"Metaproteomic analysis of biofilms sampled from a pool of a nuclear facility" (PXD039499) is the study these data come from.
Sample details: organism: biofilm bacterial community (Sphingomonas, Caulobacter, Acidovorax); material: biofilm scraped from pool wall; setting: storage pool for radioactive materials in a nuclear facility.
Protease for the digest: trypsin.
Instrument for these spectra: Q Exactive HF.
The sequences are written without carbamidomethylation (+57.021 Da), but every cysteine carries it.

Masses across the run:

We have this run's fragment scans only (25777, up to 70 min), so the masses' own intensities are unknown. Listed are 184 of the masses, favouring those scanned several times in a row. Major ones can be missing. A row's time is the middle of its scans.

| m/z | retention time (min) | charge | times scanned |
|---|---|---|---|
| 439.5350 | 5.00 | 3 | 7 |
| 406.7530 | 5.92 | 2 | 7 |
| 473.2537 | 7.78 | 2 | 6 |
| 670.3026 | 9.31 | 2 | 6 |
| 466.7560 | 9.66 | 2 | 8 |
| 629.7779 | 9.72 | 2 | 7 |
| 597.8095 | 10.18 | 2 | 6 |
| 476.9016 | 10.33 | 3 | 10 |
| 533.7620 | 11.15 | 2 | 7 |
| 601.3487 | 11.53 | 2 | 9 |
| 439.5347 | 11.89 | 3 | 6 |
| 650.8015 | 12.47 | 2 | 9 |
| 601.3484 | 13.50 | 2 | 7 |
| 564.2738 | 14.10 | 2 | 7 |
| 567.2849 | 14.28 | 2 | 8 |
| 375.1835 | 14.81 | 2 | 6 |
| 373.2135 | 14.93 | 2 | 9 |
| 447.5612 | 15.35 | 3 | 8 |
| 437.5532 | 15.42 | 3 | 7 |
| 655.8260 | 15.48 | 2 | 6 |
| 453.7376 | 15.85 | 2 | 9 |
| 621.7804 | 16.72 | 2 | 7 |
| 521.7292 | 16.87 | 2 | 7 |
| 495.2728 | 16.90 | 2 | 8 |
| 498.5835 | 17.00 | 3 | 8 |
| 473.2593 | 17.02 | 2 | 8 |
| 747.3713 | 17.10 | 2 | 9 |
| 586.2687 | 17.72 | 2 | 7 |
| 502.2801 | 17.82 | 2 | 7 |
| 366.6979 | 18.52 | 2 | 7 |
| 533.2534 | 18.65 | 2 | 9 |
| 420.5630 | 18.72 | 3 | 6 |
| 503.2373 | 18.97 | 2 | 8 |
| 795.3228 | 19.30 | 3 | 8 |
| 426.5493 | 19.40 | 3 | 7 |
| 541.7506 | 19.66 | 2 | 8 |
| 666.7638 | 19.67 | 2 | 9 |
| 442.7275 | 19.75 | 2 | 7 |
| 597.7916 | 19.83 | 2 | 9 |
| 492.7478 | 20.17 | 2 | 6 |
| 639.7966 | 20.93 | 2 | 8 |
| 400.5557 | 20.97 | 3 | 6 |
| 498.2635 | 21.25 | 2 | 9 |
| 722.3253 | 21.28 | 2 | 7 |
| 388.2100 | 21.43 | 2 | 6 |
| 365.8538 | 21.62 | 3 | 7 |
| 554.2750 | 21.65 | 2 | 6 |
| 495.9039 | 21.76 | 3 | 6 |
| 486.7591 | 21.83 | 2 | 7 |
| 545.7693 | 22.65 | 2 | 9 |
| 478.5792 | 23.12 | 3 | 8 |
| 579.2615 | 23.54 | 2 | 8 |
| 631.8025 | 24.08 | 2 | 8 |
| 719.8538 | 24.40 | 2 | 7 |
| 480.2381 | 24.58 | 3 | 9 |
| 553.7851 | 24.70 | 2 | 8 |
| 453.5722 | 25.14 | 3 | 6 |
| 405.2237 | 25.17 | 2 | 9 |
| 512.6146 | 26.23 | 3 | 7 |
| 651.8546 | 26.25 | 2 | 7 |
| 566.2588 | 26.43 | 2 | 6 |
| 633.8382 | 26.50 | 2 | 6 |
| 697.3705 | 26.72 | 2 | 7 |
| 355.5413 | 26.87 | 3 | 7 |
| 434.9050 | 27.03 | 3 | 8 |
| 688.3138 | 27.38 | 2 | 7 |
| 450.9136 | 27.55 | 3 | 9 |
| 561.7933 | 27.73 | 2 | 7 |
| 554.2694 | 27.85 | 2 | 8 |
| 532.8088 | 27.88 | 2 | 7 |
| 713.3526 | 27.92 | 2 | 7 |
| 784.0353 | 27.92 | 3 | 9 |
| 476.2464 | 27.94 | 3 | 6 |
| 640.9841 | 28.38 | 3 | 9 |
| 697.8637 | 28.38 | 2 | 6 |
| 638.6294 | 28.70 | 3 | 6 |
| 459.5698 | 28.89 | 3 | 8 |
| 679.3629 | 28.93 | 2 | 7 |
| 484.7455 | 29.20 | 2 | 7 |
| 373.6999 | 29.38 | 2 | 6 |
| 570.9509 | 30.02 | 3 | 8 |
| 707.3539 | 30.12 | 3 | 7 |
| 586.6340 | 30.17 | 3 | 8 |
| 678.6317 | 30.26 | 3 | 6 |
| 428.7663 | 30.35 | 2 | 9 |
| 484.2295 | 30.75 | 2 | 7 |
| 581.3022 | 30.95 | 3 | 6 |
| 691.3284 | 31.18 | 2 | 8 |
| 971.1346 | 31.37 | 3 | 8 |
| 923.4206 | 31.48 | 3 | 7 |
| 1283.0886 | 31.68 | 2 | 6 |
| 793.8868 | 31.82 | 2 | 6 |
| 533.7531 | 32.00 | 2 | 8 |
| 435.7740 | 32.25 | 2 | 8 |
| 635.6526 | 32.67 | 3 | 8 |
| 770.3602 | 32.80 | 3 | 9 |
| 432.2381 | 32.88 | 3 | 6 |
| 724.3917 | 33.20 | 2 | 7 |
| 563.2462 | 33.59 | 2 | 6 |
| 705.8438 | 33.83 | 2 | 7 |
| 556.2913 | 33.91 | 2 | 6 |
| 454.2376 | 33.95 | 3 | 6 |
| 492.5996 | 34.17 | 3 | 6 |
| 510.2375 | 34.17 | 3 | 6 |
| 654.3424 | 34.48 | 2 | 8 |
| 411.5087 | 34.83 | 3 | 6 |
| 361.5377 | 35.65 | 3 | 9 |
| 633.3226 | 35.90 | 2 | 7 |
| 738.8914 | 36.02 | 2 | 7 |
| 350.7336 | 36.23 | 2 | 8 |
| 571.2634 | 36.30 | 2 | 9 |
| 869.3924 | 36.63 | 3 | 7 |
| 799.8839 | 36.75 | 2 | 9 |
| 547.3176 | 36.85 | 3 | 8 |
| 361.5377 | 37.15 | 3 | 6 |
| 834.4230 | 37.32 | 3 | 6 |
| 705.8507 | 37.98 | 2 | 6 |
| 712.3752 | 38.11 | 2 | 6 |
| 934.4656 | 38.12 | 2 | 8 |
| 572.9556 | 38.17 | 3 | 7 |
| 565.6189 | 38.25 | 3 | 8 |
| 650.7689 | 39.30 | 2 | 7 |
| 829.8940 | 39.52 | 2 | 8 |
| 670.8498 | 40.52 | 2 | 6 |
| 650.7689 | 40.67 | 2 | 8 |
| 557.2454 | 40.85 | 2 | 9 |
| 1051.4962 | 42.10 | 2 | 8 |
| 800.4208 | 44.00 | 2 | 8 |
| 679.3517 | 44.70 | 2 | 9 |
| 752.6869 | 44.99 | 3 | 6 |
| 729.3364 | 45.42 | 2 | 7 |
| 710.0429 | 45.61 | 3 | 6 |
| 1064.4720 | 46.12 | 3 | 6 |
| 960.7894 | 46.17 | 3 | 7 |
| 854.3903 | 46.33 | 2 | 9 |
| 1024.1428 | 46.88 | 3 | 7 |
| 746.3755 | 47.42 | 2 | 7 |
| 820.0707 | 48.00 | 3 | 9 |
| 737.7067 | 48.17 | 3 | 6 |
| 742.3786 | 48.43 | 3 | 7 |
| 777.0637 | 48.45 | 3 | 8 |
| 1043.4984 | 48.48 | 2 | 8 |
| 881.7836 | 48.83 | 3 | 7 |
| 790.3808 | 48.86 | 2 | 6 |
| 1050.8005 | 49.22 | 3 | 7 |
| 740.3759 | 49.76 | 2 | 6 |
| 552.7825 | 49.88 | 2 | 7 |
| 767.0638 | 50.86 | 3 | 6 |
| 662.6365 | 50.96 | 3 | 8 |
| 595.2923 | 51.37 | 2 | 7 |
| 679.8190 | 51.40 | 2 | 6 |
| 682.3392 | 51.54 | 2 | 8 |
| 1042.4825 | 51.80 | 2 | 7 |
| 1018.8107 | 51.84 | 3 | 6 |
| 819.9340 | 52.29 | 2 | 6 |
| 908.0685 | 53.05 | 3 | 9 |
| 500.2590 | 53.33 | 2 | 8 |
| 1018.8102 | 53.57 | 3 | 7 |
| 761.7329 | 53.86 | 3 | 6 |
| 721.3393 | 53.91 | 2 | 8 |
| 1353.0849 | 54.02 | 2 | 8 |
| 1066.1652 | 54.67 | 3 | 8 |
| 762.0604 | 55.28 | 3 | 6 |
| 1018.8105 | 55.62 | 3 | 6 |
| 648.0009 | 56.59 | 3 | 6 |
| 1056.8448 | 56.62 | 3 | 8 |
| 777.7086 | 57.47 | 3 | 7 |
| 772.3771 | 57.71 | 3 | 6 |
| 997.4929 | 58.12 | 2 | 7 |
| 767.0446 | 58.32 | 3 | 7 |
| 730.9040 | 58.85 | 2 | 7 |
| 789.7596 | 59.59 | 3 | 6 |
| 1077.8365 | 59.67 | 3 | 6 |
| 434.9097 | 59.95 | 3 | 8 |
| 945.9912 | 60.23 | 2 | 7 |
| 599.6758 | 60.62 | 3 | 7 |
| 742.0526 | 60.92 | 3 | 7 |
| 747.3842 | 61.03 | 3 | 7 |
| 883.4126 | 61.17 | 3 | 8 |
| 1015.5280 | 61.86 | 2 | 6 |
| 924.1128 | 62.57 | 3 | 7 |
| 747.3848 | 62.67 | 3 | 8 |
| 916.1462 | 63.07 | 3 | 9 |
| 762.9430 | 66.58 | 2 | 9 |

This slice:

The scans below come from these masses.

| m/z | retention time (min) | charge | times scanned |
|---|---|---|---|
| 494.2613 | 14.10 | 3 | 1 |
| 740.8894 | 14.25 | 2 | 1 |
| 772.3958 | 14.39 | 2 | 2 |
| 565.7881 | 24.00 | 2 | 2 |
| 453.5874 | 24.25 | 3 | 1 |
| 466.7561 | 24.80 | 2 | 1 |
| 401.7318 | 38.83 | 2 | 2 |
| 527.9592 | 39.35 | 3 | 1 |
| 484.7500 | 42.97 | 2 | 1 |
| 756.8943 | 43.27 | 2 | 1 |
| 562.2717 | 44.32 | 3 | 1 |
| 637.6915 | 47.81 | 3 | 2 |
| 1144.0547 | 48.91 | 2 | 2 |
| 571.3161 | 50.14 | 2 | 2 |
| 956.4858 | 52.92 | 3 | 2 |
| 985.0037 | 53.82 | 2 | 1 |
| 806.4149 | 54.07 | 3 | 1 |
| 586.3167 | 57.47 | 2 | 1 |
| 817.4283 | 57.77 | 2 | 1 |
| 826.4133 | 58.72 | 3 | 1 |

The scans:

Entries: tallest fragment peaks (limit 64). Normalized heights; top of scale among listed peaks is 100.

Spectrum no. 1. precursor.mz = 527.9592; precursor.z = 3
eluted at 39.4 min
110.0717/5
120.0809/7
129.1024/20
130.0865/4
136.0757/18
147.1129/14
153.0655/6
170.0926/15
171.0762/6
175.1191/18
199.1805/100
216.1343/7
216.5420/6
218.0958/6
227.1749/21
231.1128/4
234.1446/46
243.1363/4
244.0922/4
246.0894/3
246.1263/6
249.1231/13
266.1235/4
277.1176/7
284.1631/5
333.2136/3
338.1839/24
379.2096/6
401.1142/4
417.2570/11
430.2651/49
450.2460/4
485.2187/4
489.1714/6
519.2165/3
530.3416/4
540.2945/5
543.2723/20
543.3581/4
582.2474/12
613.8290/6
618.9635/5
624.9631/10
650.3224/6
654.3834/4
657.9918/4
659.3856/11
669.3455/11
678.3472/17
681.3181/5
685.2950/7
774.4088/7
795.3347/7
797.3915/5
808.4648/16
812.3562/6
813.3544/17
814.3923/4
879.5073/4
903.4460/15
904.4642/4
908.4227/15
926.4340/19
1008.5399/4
Interpreted peaks:
110.0717 → imm(H)
120.0809 → imm(F)
129.1024 → y1-H2O
130.0865 → y1-NH3
147.1129 → y1
199.1805 → a2
216.1343 → y2-H2O
227.1749 → b2
234.1446 → y2
249.1231 → internal EF-CO
266.1235 → internal HQ
277.1176 → internal EF
333.2136 → y3
379.2096 → internal HQI
430.2651 → y4
450.2460 → internal AHQI
540.2945 → y10^2+
613.8290 → y11^2+
654.3834 → y6-NH3
669.3455 → y12-H2O^2+
678.3472 → y12^2+
774.4088 → b7
808.4648 → y7
879.5073 → y8
1008.5399 → y9
ID: LIEFAEAHQIPVSK 99%

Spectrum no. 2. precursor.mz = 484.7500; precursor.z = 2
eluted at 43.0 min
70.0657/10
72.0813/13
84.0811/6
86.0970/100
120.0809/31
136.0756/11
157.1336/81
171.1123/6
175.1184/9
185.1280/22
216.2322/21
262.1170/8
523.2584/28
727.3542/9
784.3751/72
Interpreted peaks:
86.0970 → imm(L/I)
120.0809 → imm(F)
157.1336 → a2
171.1123 → internal LG
175.1184 → y1
185.1280 → b2
262.1170 → internal GGF
523.2584 → y5
727.3542 → y7
784.3751 → y8
ID: ALGGFGFGSR 75%

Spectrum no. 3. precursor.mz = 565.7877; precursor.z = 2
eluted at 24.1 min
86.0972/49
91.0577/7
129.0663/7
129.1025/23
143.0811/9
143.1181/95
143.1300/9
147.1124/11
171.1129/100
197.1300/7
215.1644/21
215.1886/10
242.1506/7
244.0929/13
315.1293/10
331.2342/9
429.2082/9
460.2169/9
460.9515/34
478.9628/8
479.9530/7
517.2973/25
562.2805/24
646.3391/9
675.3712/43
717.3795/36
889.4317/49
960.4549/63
Interpreted peaks:
86.0972 → imm(L/I)
129.0663 → internal AG
129.1025 → y1-H2O
143.0811 → internal AA
143.1181 → a2
147.1124 → y1
171.1129 → b2
242.1506 → b3
244.0929 → internal AGD
315.1293 → internal AAGD
331.2342 → y3
517.2973 → y5
646.3391 → y6
717.3795 → y7
889.4317 → y9
960.4549 → y10
ID: VAAGDAEADALK 99%

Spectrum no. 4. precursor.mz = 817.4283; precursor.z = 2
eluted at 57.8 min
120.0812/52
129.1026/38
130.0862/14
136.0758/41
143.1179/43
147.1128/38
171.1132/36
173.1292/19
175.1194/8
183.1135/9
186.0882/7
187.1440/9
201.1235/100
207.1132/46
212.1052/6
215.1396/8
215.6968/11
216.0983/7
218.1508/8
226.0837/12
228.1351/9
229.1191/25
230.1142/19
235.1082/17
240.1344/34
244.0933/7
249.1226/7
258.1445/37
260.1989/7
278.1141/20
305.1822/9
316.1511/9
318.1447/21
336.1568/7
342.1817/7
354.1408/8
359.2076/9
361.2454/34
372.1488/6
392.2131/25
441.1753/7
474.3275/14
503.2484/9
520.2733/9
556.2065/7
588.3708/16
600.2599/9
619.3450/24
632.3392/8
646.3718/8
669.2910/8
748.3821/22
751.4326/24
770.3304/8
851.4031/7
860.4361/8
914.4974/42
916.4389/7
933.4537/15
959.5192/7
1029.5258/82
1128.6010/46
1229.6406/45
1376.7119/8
Interpreted peaks:
120.0812 → imm(F)
129.1026 → y1-H2O
130.0862 → y1-NH3
136.0758 → imm(Y)
143.1179 → a2
147.1128 → y1
171.1132 → b2
173.1292 → internal LS-CO
183.1135 → internal LS-H2O
187.1440 → internal IT-CO
201.1235 → internal LS
207.1132 → internal SF-CO
215.1396 → internal IT
228.1351 → internal NI
235.1082 → internal SF
240.1344 → b3-H2O
249.1226 → internal FT
258.1445 → b3
260.1989 → y2
278.1141 → internal YN
316.1511 → internal TVD
318.1447 → internal SFT-H2O
336.1568 → internal SFT
361.2454 → y3
441.1753 → internal YYN
474.3275 → y4
556.2065 → internal DYYN
588.3708 → y5
751.4326 → y6
914.4974 → y7
1029.5258 → y8
1128.6010 → y9
1229.6406 → y10
1376.7119 → y11
ID: GLSFTVDYYNITIK 99%

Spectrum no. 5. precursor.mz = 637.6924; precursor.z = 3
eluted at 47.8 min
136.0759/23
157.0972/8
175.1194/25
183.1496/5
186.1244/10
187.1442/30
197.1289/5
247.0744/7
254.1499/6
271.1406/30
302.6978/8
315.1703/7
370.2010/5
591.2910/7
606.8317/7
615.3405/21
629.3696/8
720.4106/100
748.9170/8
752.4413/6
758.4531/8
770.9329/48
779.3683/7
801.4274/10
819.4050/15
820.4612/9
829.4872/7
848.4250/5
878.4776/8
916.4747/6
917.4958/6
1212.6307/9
Interpreted peaks:
157.0972 → b2
175.1194 → y1
271.1406 → b3
606.8317 → y11-NH3^2+
615.3405 → y11^2+
720.4106 → y13^2+
770.9329 → y14^2+
820.4612 → y15^2+
ID: GVNVTPIPGGNRFEAIIR as its M+1 isotope 90%

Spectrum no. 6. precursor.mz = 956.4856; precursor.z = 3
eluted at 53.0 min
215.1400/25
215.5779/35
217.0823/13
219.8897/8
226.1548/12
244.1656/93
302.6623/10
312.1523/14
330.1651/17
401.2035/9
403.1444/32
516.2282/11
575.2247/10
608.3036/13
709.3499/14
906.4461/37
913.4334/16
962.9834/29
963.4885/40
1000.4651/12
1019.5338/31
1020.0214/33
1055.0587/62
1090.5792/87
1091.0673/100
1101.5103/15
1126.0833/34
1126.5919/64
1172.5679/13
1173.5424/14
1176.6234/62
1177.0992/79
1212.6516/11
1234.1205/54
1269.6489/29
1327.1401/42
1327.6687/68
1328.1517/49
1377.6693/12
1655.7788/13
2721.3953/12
Interpreted peaks:
215.1400 → b2
217.0823 → internal TD
226.1548 → y2-H2O
244.1656 → y2
312.1523 → b3-H2O
330.1651 → b3
401.2035 → b4
403.1444 → internal TDAD
516.2282 → b5
608.3036 → y6
709.3499 → y7
906.4461 → y18^2+
913.4334 → y9
962.9834 → y19^2+
963.4885 → y19^2+ iso1
1000.4651 → y10
1019.5338 → y20^2+
1055.0587 → y21^2+
1090.5792 → y22^2+
1101.5103 → y11
1126.0833 → y23^2+
1126.5919 → y23^2+ iso1
1172.5679 → y12
1176.6234 → y24^2+
1212.6516 → b12
1234.1205 → y25^2+
1269.6489 → y26^2+
1327.1401 → y27^2+
1377.6693 → y28^2+
1655.7788 → y17
ID: ITDADTAAALIRPGETVATSGFTGSGYPK 99%

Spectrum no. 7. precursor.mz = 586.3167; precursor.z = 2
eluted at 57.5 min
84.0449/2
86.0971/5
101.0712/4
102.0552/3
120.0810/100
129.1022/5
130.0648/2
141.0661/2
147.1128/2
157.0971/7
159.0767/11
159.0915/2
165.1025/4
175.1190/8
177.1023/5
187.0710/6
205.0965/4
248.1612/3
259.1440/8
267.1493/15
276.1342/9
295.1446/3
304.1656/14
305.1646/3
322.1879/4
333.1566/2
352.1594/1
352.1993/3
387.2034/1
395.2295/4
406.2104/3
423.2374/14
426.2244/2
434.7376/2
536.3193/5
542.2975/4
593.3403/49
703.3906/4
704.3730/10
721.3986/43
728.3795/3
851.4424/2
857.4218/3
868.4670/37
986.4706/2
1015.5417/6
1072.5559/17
Interpreted peaks:
84.0449 → imm(Q-NH3)
86.0971 → imm(L/I)
101.0712 → imm(Q)
120.0810 → imm(F)
129.1022 → a2
157.0971 → b2
175.1190 → y1
177.1023 → internal GF-CO
205.0965 → internal GF
267.1493 → internal FF-CO
276.1342 → internal FQ
295.1446 → internal FF
304.1656 → b3
305.1646 → y2-NH3
322.1879 → y2
333.1566 → internal FQG
352.1993 → y6-H2O^2+
406.2104 → y3-NH3
423.2374 → y3
426.2244 → y7-NH3^2+
434.7376 → y7^2+
536.3193 → y4
593.3403 → y5
703.3906 → y6-H2O
704.3730 → y6-NH3
721.3986 → y6
851.4424 → y7-NH3
868.4670 → y7
1015.5417 → y8
1072.5559 → y9
ID: VGFFQGLTFR 99%
Probably co-isolated: DAEEWFFTK (2+), giving y1 147.1128, b2 187.0710, y2 248.1612, y3 395.2295, y4 542.2975, y5 728.3795, y6 857.4218

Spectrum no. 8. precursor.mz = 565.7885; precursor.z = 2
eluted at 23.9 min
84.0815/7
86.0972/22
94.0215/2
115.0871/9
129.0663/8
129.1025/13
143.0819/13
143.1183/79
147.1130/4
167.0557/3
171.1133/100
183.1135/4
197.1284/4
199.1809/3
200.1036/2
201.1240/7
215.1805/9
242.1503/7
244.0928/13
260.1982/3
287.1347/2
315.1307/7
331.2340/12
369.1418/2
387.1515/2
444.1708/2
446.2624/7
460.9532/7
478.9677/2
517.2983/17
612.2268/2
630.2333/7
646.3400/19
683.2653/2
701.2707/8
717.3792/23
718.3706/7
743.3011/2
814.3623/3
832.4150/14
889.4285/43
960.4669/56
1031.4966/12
Same precursor as scan 3 and at about the same time. Recurring here: that scan's b3, y1, y3, y5, y6, y7, y9 and y10.
Interpreted peaks:
84.0815 → imm(K-NH3)
86.0972 → imm(L/I)
115.0871 → internal AA-CO
129.0663 → internal AG
129.1025 → y1-H2O
143.0819 → internal AA
143.1183 → a2
147.1130 → y1
171.1133 → b2
200.1036 → internal AAG
242.1503 → b3
244.0928 → internal AGD
260.1982 → y2
315.1307 → internal AAGD
331.2340 → y3
387.1515 → internal DAEA
446.2624 → y4
517.2983 → y5
646.3400 → y6
717.3792 → y7
832.4150 → y8
889.4285 → y9
960.4669 → y10
1031.4966 → y11
ID: VAAGDAEADALK 99%

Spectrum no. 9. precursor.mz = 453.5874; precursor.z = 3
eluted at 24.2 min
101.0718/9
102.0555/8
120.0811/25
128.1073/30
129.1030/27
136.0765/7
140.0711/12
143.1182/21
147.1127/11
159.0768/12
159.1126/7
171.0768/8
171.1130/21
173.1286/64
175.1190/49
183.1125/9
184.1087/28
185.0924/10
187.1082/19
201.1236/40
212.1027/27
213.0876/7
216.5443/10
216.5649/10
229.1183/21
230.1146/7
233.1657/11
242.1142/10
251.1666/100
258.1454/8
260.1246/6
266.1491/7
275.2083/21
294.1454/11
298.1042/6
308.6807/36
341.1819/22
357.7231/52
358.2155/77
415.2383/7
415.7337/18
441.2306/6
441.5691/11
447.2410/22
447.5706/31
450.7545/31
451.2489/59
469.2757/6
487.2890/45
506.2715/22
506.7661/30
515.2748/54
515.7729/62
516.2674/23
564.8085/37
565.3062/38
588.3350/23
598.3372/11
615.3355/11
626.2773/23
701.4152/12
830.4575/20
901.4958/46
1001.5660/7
Interpreted peaks:
102.0555 → imm(E)
129.1030 → y1-H2O
147.1127 → y1
173.1286 → a2
183.1125 → b2-H2O
187.1082 → y3-NH3^2+
201.1236 → b2
242.1142 → internal TSA-H2O
258.1454 → internal SAV
260.1246 → internal TSA
275.2083 → y2
341.1819 → b4-H2O
415.7337 → y7^2+
441.2306 → internal ELTP
451.2489 → y8^2+
469.2757 → y4-H2O
487.2890 → y4
588.3350 → y5
701.4152 → y6
830.4575 → y7
901.4958 → y8
ID: VTSAVAELTPDKK 99%

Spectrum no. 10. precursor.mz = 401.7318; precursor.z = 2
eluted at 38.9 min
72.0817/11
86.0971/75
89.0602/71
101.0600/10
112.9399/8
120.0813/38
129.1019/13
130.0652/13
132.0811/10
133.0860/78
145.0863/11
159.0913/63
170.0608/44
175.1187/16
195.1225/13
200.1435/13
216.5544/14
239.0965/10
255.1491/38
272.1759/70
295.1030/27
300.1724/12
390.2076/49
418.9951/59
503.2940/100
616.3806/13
Interpreted peaks:
86.0971 → imm(L/I)
159.0913 → imm(W)
175.1187 → y1
272.1759 → a2
300.1724 → b2
390.2076 → y4
503.2940 → y5
616.3806 → y6
ID: WLIGASR 50%; else WLLGASR 50%

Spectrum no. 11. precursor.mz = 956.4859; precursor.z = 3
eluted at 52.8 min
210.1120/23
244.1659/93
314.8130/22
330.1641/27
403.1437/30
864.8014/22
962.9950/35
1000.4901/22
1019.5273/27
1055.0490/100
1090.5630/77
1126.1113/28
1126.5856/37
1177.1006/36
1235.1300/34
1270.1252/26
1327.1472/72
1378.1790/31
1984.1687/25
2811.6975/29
Same precursor as scan 6 and at about the same time. The peaks in common include scan 6's b3, y2, y19^2+, y20^2+, y21^2+, y22^2+ and y27^2+.
Interpreted peaks:
244.1659 → y2
330.1641 → b3
403.1437 → internal TDAD
962.9950 → y19^2+
1000.4901 → y10
1019.5273 → y20^2+
1055.0490 → y21^2+
1090.5630 → y22^2+
1126.1113 → y23^2+
1327.1472 → y27^2+
ID: ITDADTAAALIRPGETVATSGFTGSGYPK 90%

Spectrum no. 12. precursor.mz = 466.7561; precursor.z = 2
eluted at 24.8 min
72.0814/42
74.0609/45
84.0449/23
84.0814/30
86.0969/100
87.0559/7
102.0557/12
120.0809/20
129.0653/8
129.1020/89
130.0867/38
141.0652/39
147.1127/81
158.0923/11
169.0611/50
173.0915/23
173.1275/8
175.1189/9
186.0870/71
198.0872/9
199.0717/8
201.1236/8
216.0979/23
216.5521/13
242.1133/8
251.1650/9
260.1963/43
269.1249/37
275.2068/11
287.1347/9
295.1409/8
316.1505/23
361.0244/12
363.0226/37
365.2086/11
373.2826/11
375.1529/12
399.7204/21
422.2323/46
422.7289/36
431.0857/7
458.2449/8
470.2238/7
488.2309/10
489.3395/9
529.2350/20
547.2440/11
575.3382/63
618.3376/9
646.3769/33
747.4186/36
Interpreted peaks:
74.0609 → imm(T)
84.0814 → imm(K-NH3)
86.0969 → imm(L/I)
87.0559 → imm(N)
129.1020 → y1-H2O
130.0867 → y1-NH3
147.1127 → y1
158.0923 → a2
169.0611 → b2-NH3
173.0915 → internal TA
186.0870 → b2
198.0872 → internal NT-H2O
216.0979 → internal NT
260.1963 → y2
269.1249 → b3-H2O
287.1347 → b3
316.1505 → internal SDI
365.2086 → y7-H2O^2+
373.2826 → y3
375.1529 → internal TASD
422.2323 → y8-H2O^2+
458.2449 → p-NH3^2+
575.3382 → y5
646.3769 → y6
747.4186 → y7
ID: ANTASDILK 99%

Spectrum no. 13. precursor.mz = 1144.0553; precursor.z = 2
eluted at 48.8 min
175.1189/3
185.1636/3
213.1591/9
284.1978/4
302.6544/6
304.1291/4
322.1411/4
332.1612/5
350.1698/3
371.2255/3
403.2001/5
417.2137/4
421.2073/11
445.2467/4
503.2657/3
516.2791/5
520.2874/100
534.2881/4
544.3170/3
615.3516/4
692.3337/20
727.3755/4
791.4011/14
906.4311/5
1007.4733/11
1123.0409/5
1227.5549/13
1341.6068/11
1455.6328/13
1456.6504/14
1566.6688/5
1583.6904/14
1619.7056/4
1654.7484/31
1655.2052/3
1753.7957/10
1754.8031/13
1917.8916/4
Interpreted peaks:
175.1189 → y1
185.1636 → a2
213.1591 → b2
284.1978 → b3
304.1291 → internal ASY-H2O
322.1411 → internal ASY
332.1612 → internal SYV-H2O
350.1698 → internal SYV
371.2255 → b4
421.2073 → internal ASYV
503.2657 → y4-NH3
516.2791 → b5-H2O
520.2874 → y4
534.2881 → b5
615.3516 → b6-H2O
692.3337 → y6
791.4011 → y7
906.4311 → y8
1007.4733 → y9
1227.5549 → y11
1341.6068 → y12
1455.6328 → y13
1566.6688 → y14-NH3
1583.6904 → y14
1654.7484 → y15
1753.7957 → y16
1754.8031 → y16 iso1
ID: VLASYVAQNNGYTDVGDPTFR 99%

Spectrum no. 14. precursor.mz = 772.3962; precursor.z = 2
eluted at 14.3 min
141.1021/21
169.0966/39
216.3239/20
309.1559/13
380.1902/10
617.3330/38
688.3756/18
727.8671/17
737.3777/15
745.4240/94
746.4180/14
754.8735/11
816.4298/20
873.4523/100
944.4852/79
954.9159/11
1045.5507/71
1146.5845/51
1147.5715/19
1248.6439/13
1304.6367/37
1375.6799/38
Interpreted peaks:
141.1021 → a2
169.0966 → b2
380.1902 → b5-H2O
617.3330 → y6
688.3756 → y7
727.8671 → y16-H2O^2+
816.4298 → y8
873.4523 → y9
944.4852 → y10
1045.5507 → y11
1146.5845 → y12
1304.6367 → y14
1375.6799 → y15
ID: APAGTTTAGQAGGVQTR 99%

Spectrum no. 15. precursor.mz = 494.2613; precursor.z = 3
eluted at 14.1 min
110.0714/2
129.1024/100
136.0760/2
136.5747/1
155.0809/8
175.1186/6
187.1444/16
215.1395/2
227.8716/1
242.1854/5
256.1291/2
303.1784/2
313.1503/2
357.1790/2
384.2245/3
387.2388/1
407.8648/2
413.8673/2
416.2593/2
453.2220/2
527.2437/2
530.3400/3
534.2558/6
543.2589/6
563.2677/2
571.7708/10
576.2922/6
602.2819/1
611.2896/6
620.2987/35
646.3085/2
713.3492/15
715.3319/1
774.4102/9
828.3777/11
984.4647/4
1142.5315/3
Interpreted peaks:
110.0714 → imm(H)
155.0809 → internal PG
175.1186 → y1
242.1854 → b2
256.1291 → internal PGT
303.1784 → y2
313.1503 → internal PGTG
357.1790 → y5^2+
384.2245 → internal KPGT
413.8673 → y11^3+
416.2593 → y3
527.2437 → internal PGTGVD
534.2558 → y9-H2O^2+
543.2589 → y9^2+
571.7708 → y10^2+
576.2922 → y4
611.2896 → y11-H2O^2+
620.2987 → y11^2+
713.3492 → y5
828.3777 → y6
984.4647 → y8
1142.5315 → y10
ID: LKPGTGVDHCIQR 99%

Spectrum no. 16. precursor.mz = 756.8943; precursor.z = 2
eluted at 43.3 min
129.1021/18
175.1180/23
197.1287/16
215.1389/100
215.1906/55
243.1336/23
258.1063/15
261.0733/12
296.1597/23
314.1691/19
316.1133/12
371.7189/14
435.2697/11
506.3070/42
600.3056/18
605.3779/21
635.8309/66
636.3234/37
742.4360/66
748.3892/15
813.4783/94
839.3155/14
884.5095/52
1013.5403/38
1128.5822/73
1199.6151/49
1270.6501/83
Interpreted peaks:
175.1180 → y1
215.1389 → a2
243.1336 → b2
258.1063 → internal AAD
296.1597 → b3-H2O
314.1691 → b3
316.1133 → internal ADE
435.2697 → y3
506.3070 → y4
600.3056 → y11^2+
605.3779 → y5
635.8309 → y12^2+
742.4360 → y6
748.3892 → p-NH3^2+
813.4783 → y7
884.5095 → y8
1013.5403 → y9
1128.5822 → y10
1199.6151 → y11
1270.6501 → y12
ID: EIAADEAAHVAFLR 99%

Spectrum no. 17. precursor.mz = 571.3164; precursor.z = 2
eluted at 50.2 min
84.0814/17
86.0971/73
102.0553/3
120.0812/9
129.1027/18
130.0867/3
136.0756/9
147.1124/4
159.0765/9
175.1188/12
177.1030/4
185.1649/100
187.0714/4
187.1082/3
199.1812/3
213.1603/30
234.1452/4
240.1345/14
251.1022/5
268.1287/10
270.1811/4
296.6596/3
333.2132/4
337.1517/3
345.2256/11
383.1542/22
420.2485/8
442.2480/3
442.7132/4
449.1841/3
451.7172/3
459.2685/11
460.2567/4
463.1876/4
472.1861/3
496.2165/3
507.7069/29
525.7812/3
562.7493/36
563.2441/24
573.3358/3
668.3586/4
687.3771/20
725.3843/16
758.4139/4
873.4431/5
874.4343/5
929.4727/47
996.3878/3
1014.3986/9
Interpreted peaks:
84.0814 → imm(K-NH3)
86.0971 → imm(L/I)
120.0812 → imm(F)
129.1027 → y1-H2O
130.0867 → y1-NH3
147.1124 → y1
159.0765 → internal GT
185.1649 → a2
187.1082 → internal SV
213.1603 → b2
234.1452 → y2
270.1811 → b3
333.2132 → y3
420.2485 → y4
668.3586 → y6
725.3843 → y7
929.4727 → y9
ID: LVGFGTFSVSK 99%

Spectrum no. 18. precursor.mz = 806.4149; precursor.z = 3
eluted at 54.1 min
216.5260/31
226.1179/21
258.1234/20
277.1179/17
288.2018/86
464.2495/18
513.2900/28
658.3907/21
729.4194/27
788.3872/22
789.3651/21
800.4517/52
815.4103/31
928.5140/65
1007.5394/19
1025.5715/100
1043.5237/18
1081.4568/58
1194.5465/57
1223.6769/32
Interpreted peaks:
226.1179 → internal PGA
258.1234 → b2
288.2018 → y2
513.2900 → y11^2+
658.3907 → y6
729.4194 → y7
800.4517 → y8
928.5140 → y10
1025.5715 → y11
1081.4568 → b10
1194.5465 → b11
1223.6769 → y13
ID: AWEQSDGHAVLPTPGAAAAIADLR 90%

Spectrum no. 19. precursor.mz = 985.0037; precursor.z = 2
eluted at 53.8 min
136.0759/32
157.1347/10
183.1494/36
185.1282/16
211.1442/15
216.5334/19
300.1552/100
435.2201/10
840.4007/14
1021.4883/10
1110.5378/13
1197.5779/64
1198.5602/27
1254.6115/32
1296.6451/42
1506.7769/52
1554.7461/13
Interpreted peaks:
136.0759 → imm(Y)
157.1347 → a2
183.1494 → internal PI-CO
185.1282 → b2
211.1442 → internal PI
300.1552 → b3
840.4007 → y7
1110.5378 → y10
1197.5779 → y11
1296.6451 → y12
1506.7769 → y14
ID: ALDYPIVSGNVSLYNESK 90%

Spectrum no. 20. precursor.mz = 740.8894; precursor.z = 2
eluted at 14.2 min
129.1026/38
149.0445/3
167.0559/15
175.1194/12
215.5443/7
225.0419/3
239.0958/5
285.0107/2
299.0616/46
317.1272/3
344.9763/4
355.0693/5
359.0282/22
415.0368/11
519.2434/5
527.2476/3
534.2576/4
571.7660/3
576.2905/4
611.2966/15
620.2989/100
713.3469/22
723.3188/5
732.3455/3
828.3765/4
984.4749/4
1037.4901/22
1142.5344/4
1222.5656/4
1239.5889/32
Same neutral mass as scan 15, in a different charge state and at about the same time. Recurring here: that scan's y1, y4, y5, y6, y8, y10, y10^2+ and y11^2+.
Interpreted peaks:
175.1194 → y1
527.2476 → internal PGTGVD
534.2576 → y9-H2O^2+
571.7660 → y10^2+
576.2905 → y4
611.2966 → y11-H2O^2+
620.2989 → y11^2+
713.3469 → y5
828.3765 → y6
984.4749 → y8
1142.5344 → y10
1222.5656 → y11-NH3
1239.5889 → y11
ID: LKPGTGVDHCIQR 99%

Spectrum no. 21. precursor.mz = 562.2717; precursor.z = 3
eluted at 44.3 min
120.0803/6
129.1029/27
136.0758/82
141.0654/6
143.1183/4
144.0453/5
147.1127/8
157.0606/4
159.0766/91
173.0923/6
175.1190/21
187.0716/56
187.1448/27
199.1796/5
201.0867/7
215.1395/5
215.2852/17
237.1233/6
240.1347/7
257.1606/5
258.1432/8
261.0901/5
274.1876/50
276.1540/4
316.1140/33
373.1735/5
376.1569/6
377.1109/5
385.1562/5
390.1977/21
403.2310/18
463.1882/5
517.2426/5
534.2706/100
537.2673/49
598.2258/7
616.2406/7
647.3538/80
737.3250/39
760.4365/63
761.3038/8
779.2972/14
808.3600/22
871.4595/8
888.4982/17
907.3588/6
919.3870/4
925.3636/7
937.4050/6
Interpreted peaks:
136.0758 → imm(Y)
175.1190 → y1
240.1347 → b2-H2O
257.1606 → y2-NH3
258.1432 → b2
261.0901 → internal ME
274.1876 → y2
377.1109 → internal CDT
403.2310 → y3
463.1882 → b7^2+
517.2426 → y4-NH3
534.2706 → y4
616.2406 → b5-H2O
647.3538 → y5
760.4365 → y6
779.2972 → b6-H2O
871.4595 → y7-NH3
888.4982 → y7
907.3588 → b7-H2O
925.3636 → b7
ID: EKCDTYQLIMEVR 99%

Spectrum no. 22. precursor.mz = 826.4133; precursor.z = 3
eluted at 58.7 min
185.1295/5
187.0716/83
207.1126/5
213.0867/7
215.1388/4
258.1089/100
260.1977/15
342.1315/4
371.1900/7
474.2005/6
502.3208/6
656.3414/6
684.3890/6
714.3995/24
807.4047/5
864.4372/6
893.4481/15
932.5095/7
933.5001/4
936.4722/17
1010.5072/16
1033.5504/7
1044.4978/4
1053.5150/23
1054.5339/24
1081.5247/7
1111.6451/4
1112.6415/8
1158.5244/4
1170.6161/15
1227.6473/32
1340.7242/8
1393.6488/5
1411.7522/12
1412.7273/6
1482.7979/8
Interpreted peaks:
185.1295 → internal AL
187.0716 → b2
213.0867 → internal PD
258.1089 → b3
260.1977 → y2
342.1315 → internal PDE
371.1900 → b4
502.3208 → y4
714.3995 → y6
864.4372 → y16^2+
932.5095 → y8
936.4722 → y18^2+
1033.5504 → y9
1044.4978 → y20-H2O^2+
1053.5150 → y20^2+
1170.6161 → y10
1227.6473 → y11
1340.7242 → y12
1411.7522 → y13
1482.7979 → y14
ID: DAALSFSGNMAALGHTFAPDEILK as its M+1 isotope 99%

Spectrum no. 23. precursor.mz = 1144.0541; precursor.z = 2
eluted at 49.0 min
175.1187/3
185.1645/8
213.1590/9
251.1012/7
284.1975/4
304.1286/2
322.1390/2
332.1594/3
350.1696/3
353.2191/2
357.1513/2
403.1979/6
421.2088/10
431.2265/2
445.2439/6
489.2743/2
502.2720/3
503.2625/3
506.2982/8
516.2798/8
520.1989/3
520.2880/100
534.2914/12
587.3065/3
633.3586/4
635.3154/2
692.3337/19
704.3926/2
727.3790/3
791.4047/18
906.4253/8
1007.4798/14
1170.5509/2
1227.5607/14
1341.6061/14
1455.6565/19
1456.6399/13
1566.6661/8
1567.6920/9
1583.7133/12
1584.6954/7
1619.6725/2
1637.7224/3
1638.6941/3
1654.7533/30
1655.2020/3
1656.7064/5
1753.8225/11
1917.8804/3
Same precursor as scan 13 and at about the same time. The peaks in common include scan 13's y8, y9, y11, y12, y13, y14, y15 and y16.
Interpreted peaks:
175.1187 → y1
185.1645 → a2
213.1590 → b2
251.1012 → internal SY
284.1975 → b3
304.1286 → internal ASY-H2O
322.1390 → internal ASY
332.1594 → internal SYV-H2O
350.1696 → internal SYV
353.2191 → b4-H2O
357.1513 → internal QNN
421.2088 → internal ASYV
502.2720 → y4-H2O
503.2625 → y4-NH3
506.2982 → a5
516.2798 → b5-H2O
520.2880 → y4
534.2914 → b5
633.3586 → b6
635.3154 → y5
692.3337 → y6
704.3926 → b7
791.4047 → y7
906.4253 → y8
1007.4798 → y9
1170.5509 → y10
1227.5607 → y11
1341.6061 → y12
1455.6565 → y13
1566.6661 → y14-NH3
1583.7133 → y14
1637.7224 → y15-NH3
1654.7533 → y15
1753.8225 → y16
ID: VLASYVAQNNGYTDVGDPTFR 99%

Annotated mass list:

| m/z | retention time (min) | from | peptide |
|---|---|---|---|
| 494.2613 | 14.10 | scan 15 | LKPGTGVDHCIQR |
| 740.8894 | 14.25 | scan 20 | LKPGTGVDHCIQR |
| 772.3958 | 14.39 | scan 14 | APAGTTTAGQAGGVQTR |
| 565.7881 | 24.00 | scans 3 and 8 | VAAGDAEADALK |
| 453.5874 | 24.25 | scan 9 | VTSAVAELTPDKK |
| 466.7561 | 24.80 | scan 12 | ANTASDILK |
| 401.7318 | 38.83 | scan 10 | WLIGASR (I or L uncertain) |
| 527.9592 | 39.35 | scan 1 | LIEFAEAHQIPVSK |
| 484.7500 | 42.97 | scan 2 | ALGGFGFGSR (uncertain) |
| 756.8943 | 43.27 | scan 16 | EIAADEAAHVAFLR |
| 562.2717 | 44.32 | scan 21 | EKCDTYQLIMEVR |
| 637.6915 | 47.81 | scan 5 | GVNVTPIPGGNRFEAIIR as its M+1 isotope |
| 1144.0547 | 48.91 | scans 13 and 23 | VLASYVAQNNGYTDVGDPTFR |
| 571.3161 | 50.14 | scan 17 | LVGFGTFSVSK |
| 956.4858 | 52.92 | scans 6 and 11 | ITDADTAAALIRPGETVATSGFTGSGYPK |
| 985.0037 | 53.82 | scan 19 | ALDYPIVSGNVSLYNESK |
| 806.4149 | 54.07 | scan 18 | AWEQSDGHAVLPTPGAAAAIADLR |
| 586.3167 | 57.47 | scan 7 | VGFFQGLTFR |
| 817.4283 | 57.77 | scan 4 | GLSFTVDYYNITIK |
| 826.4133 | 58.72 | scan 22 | DAALSFSGNMAALGHTFAPDEILK as its M+1 isotope |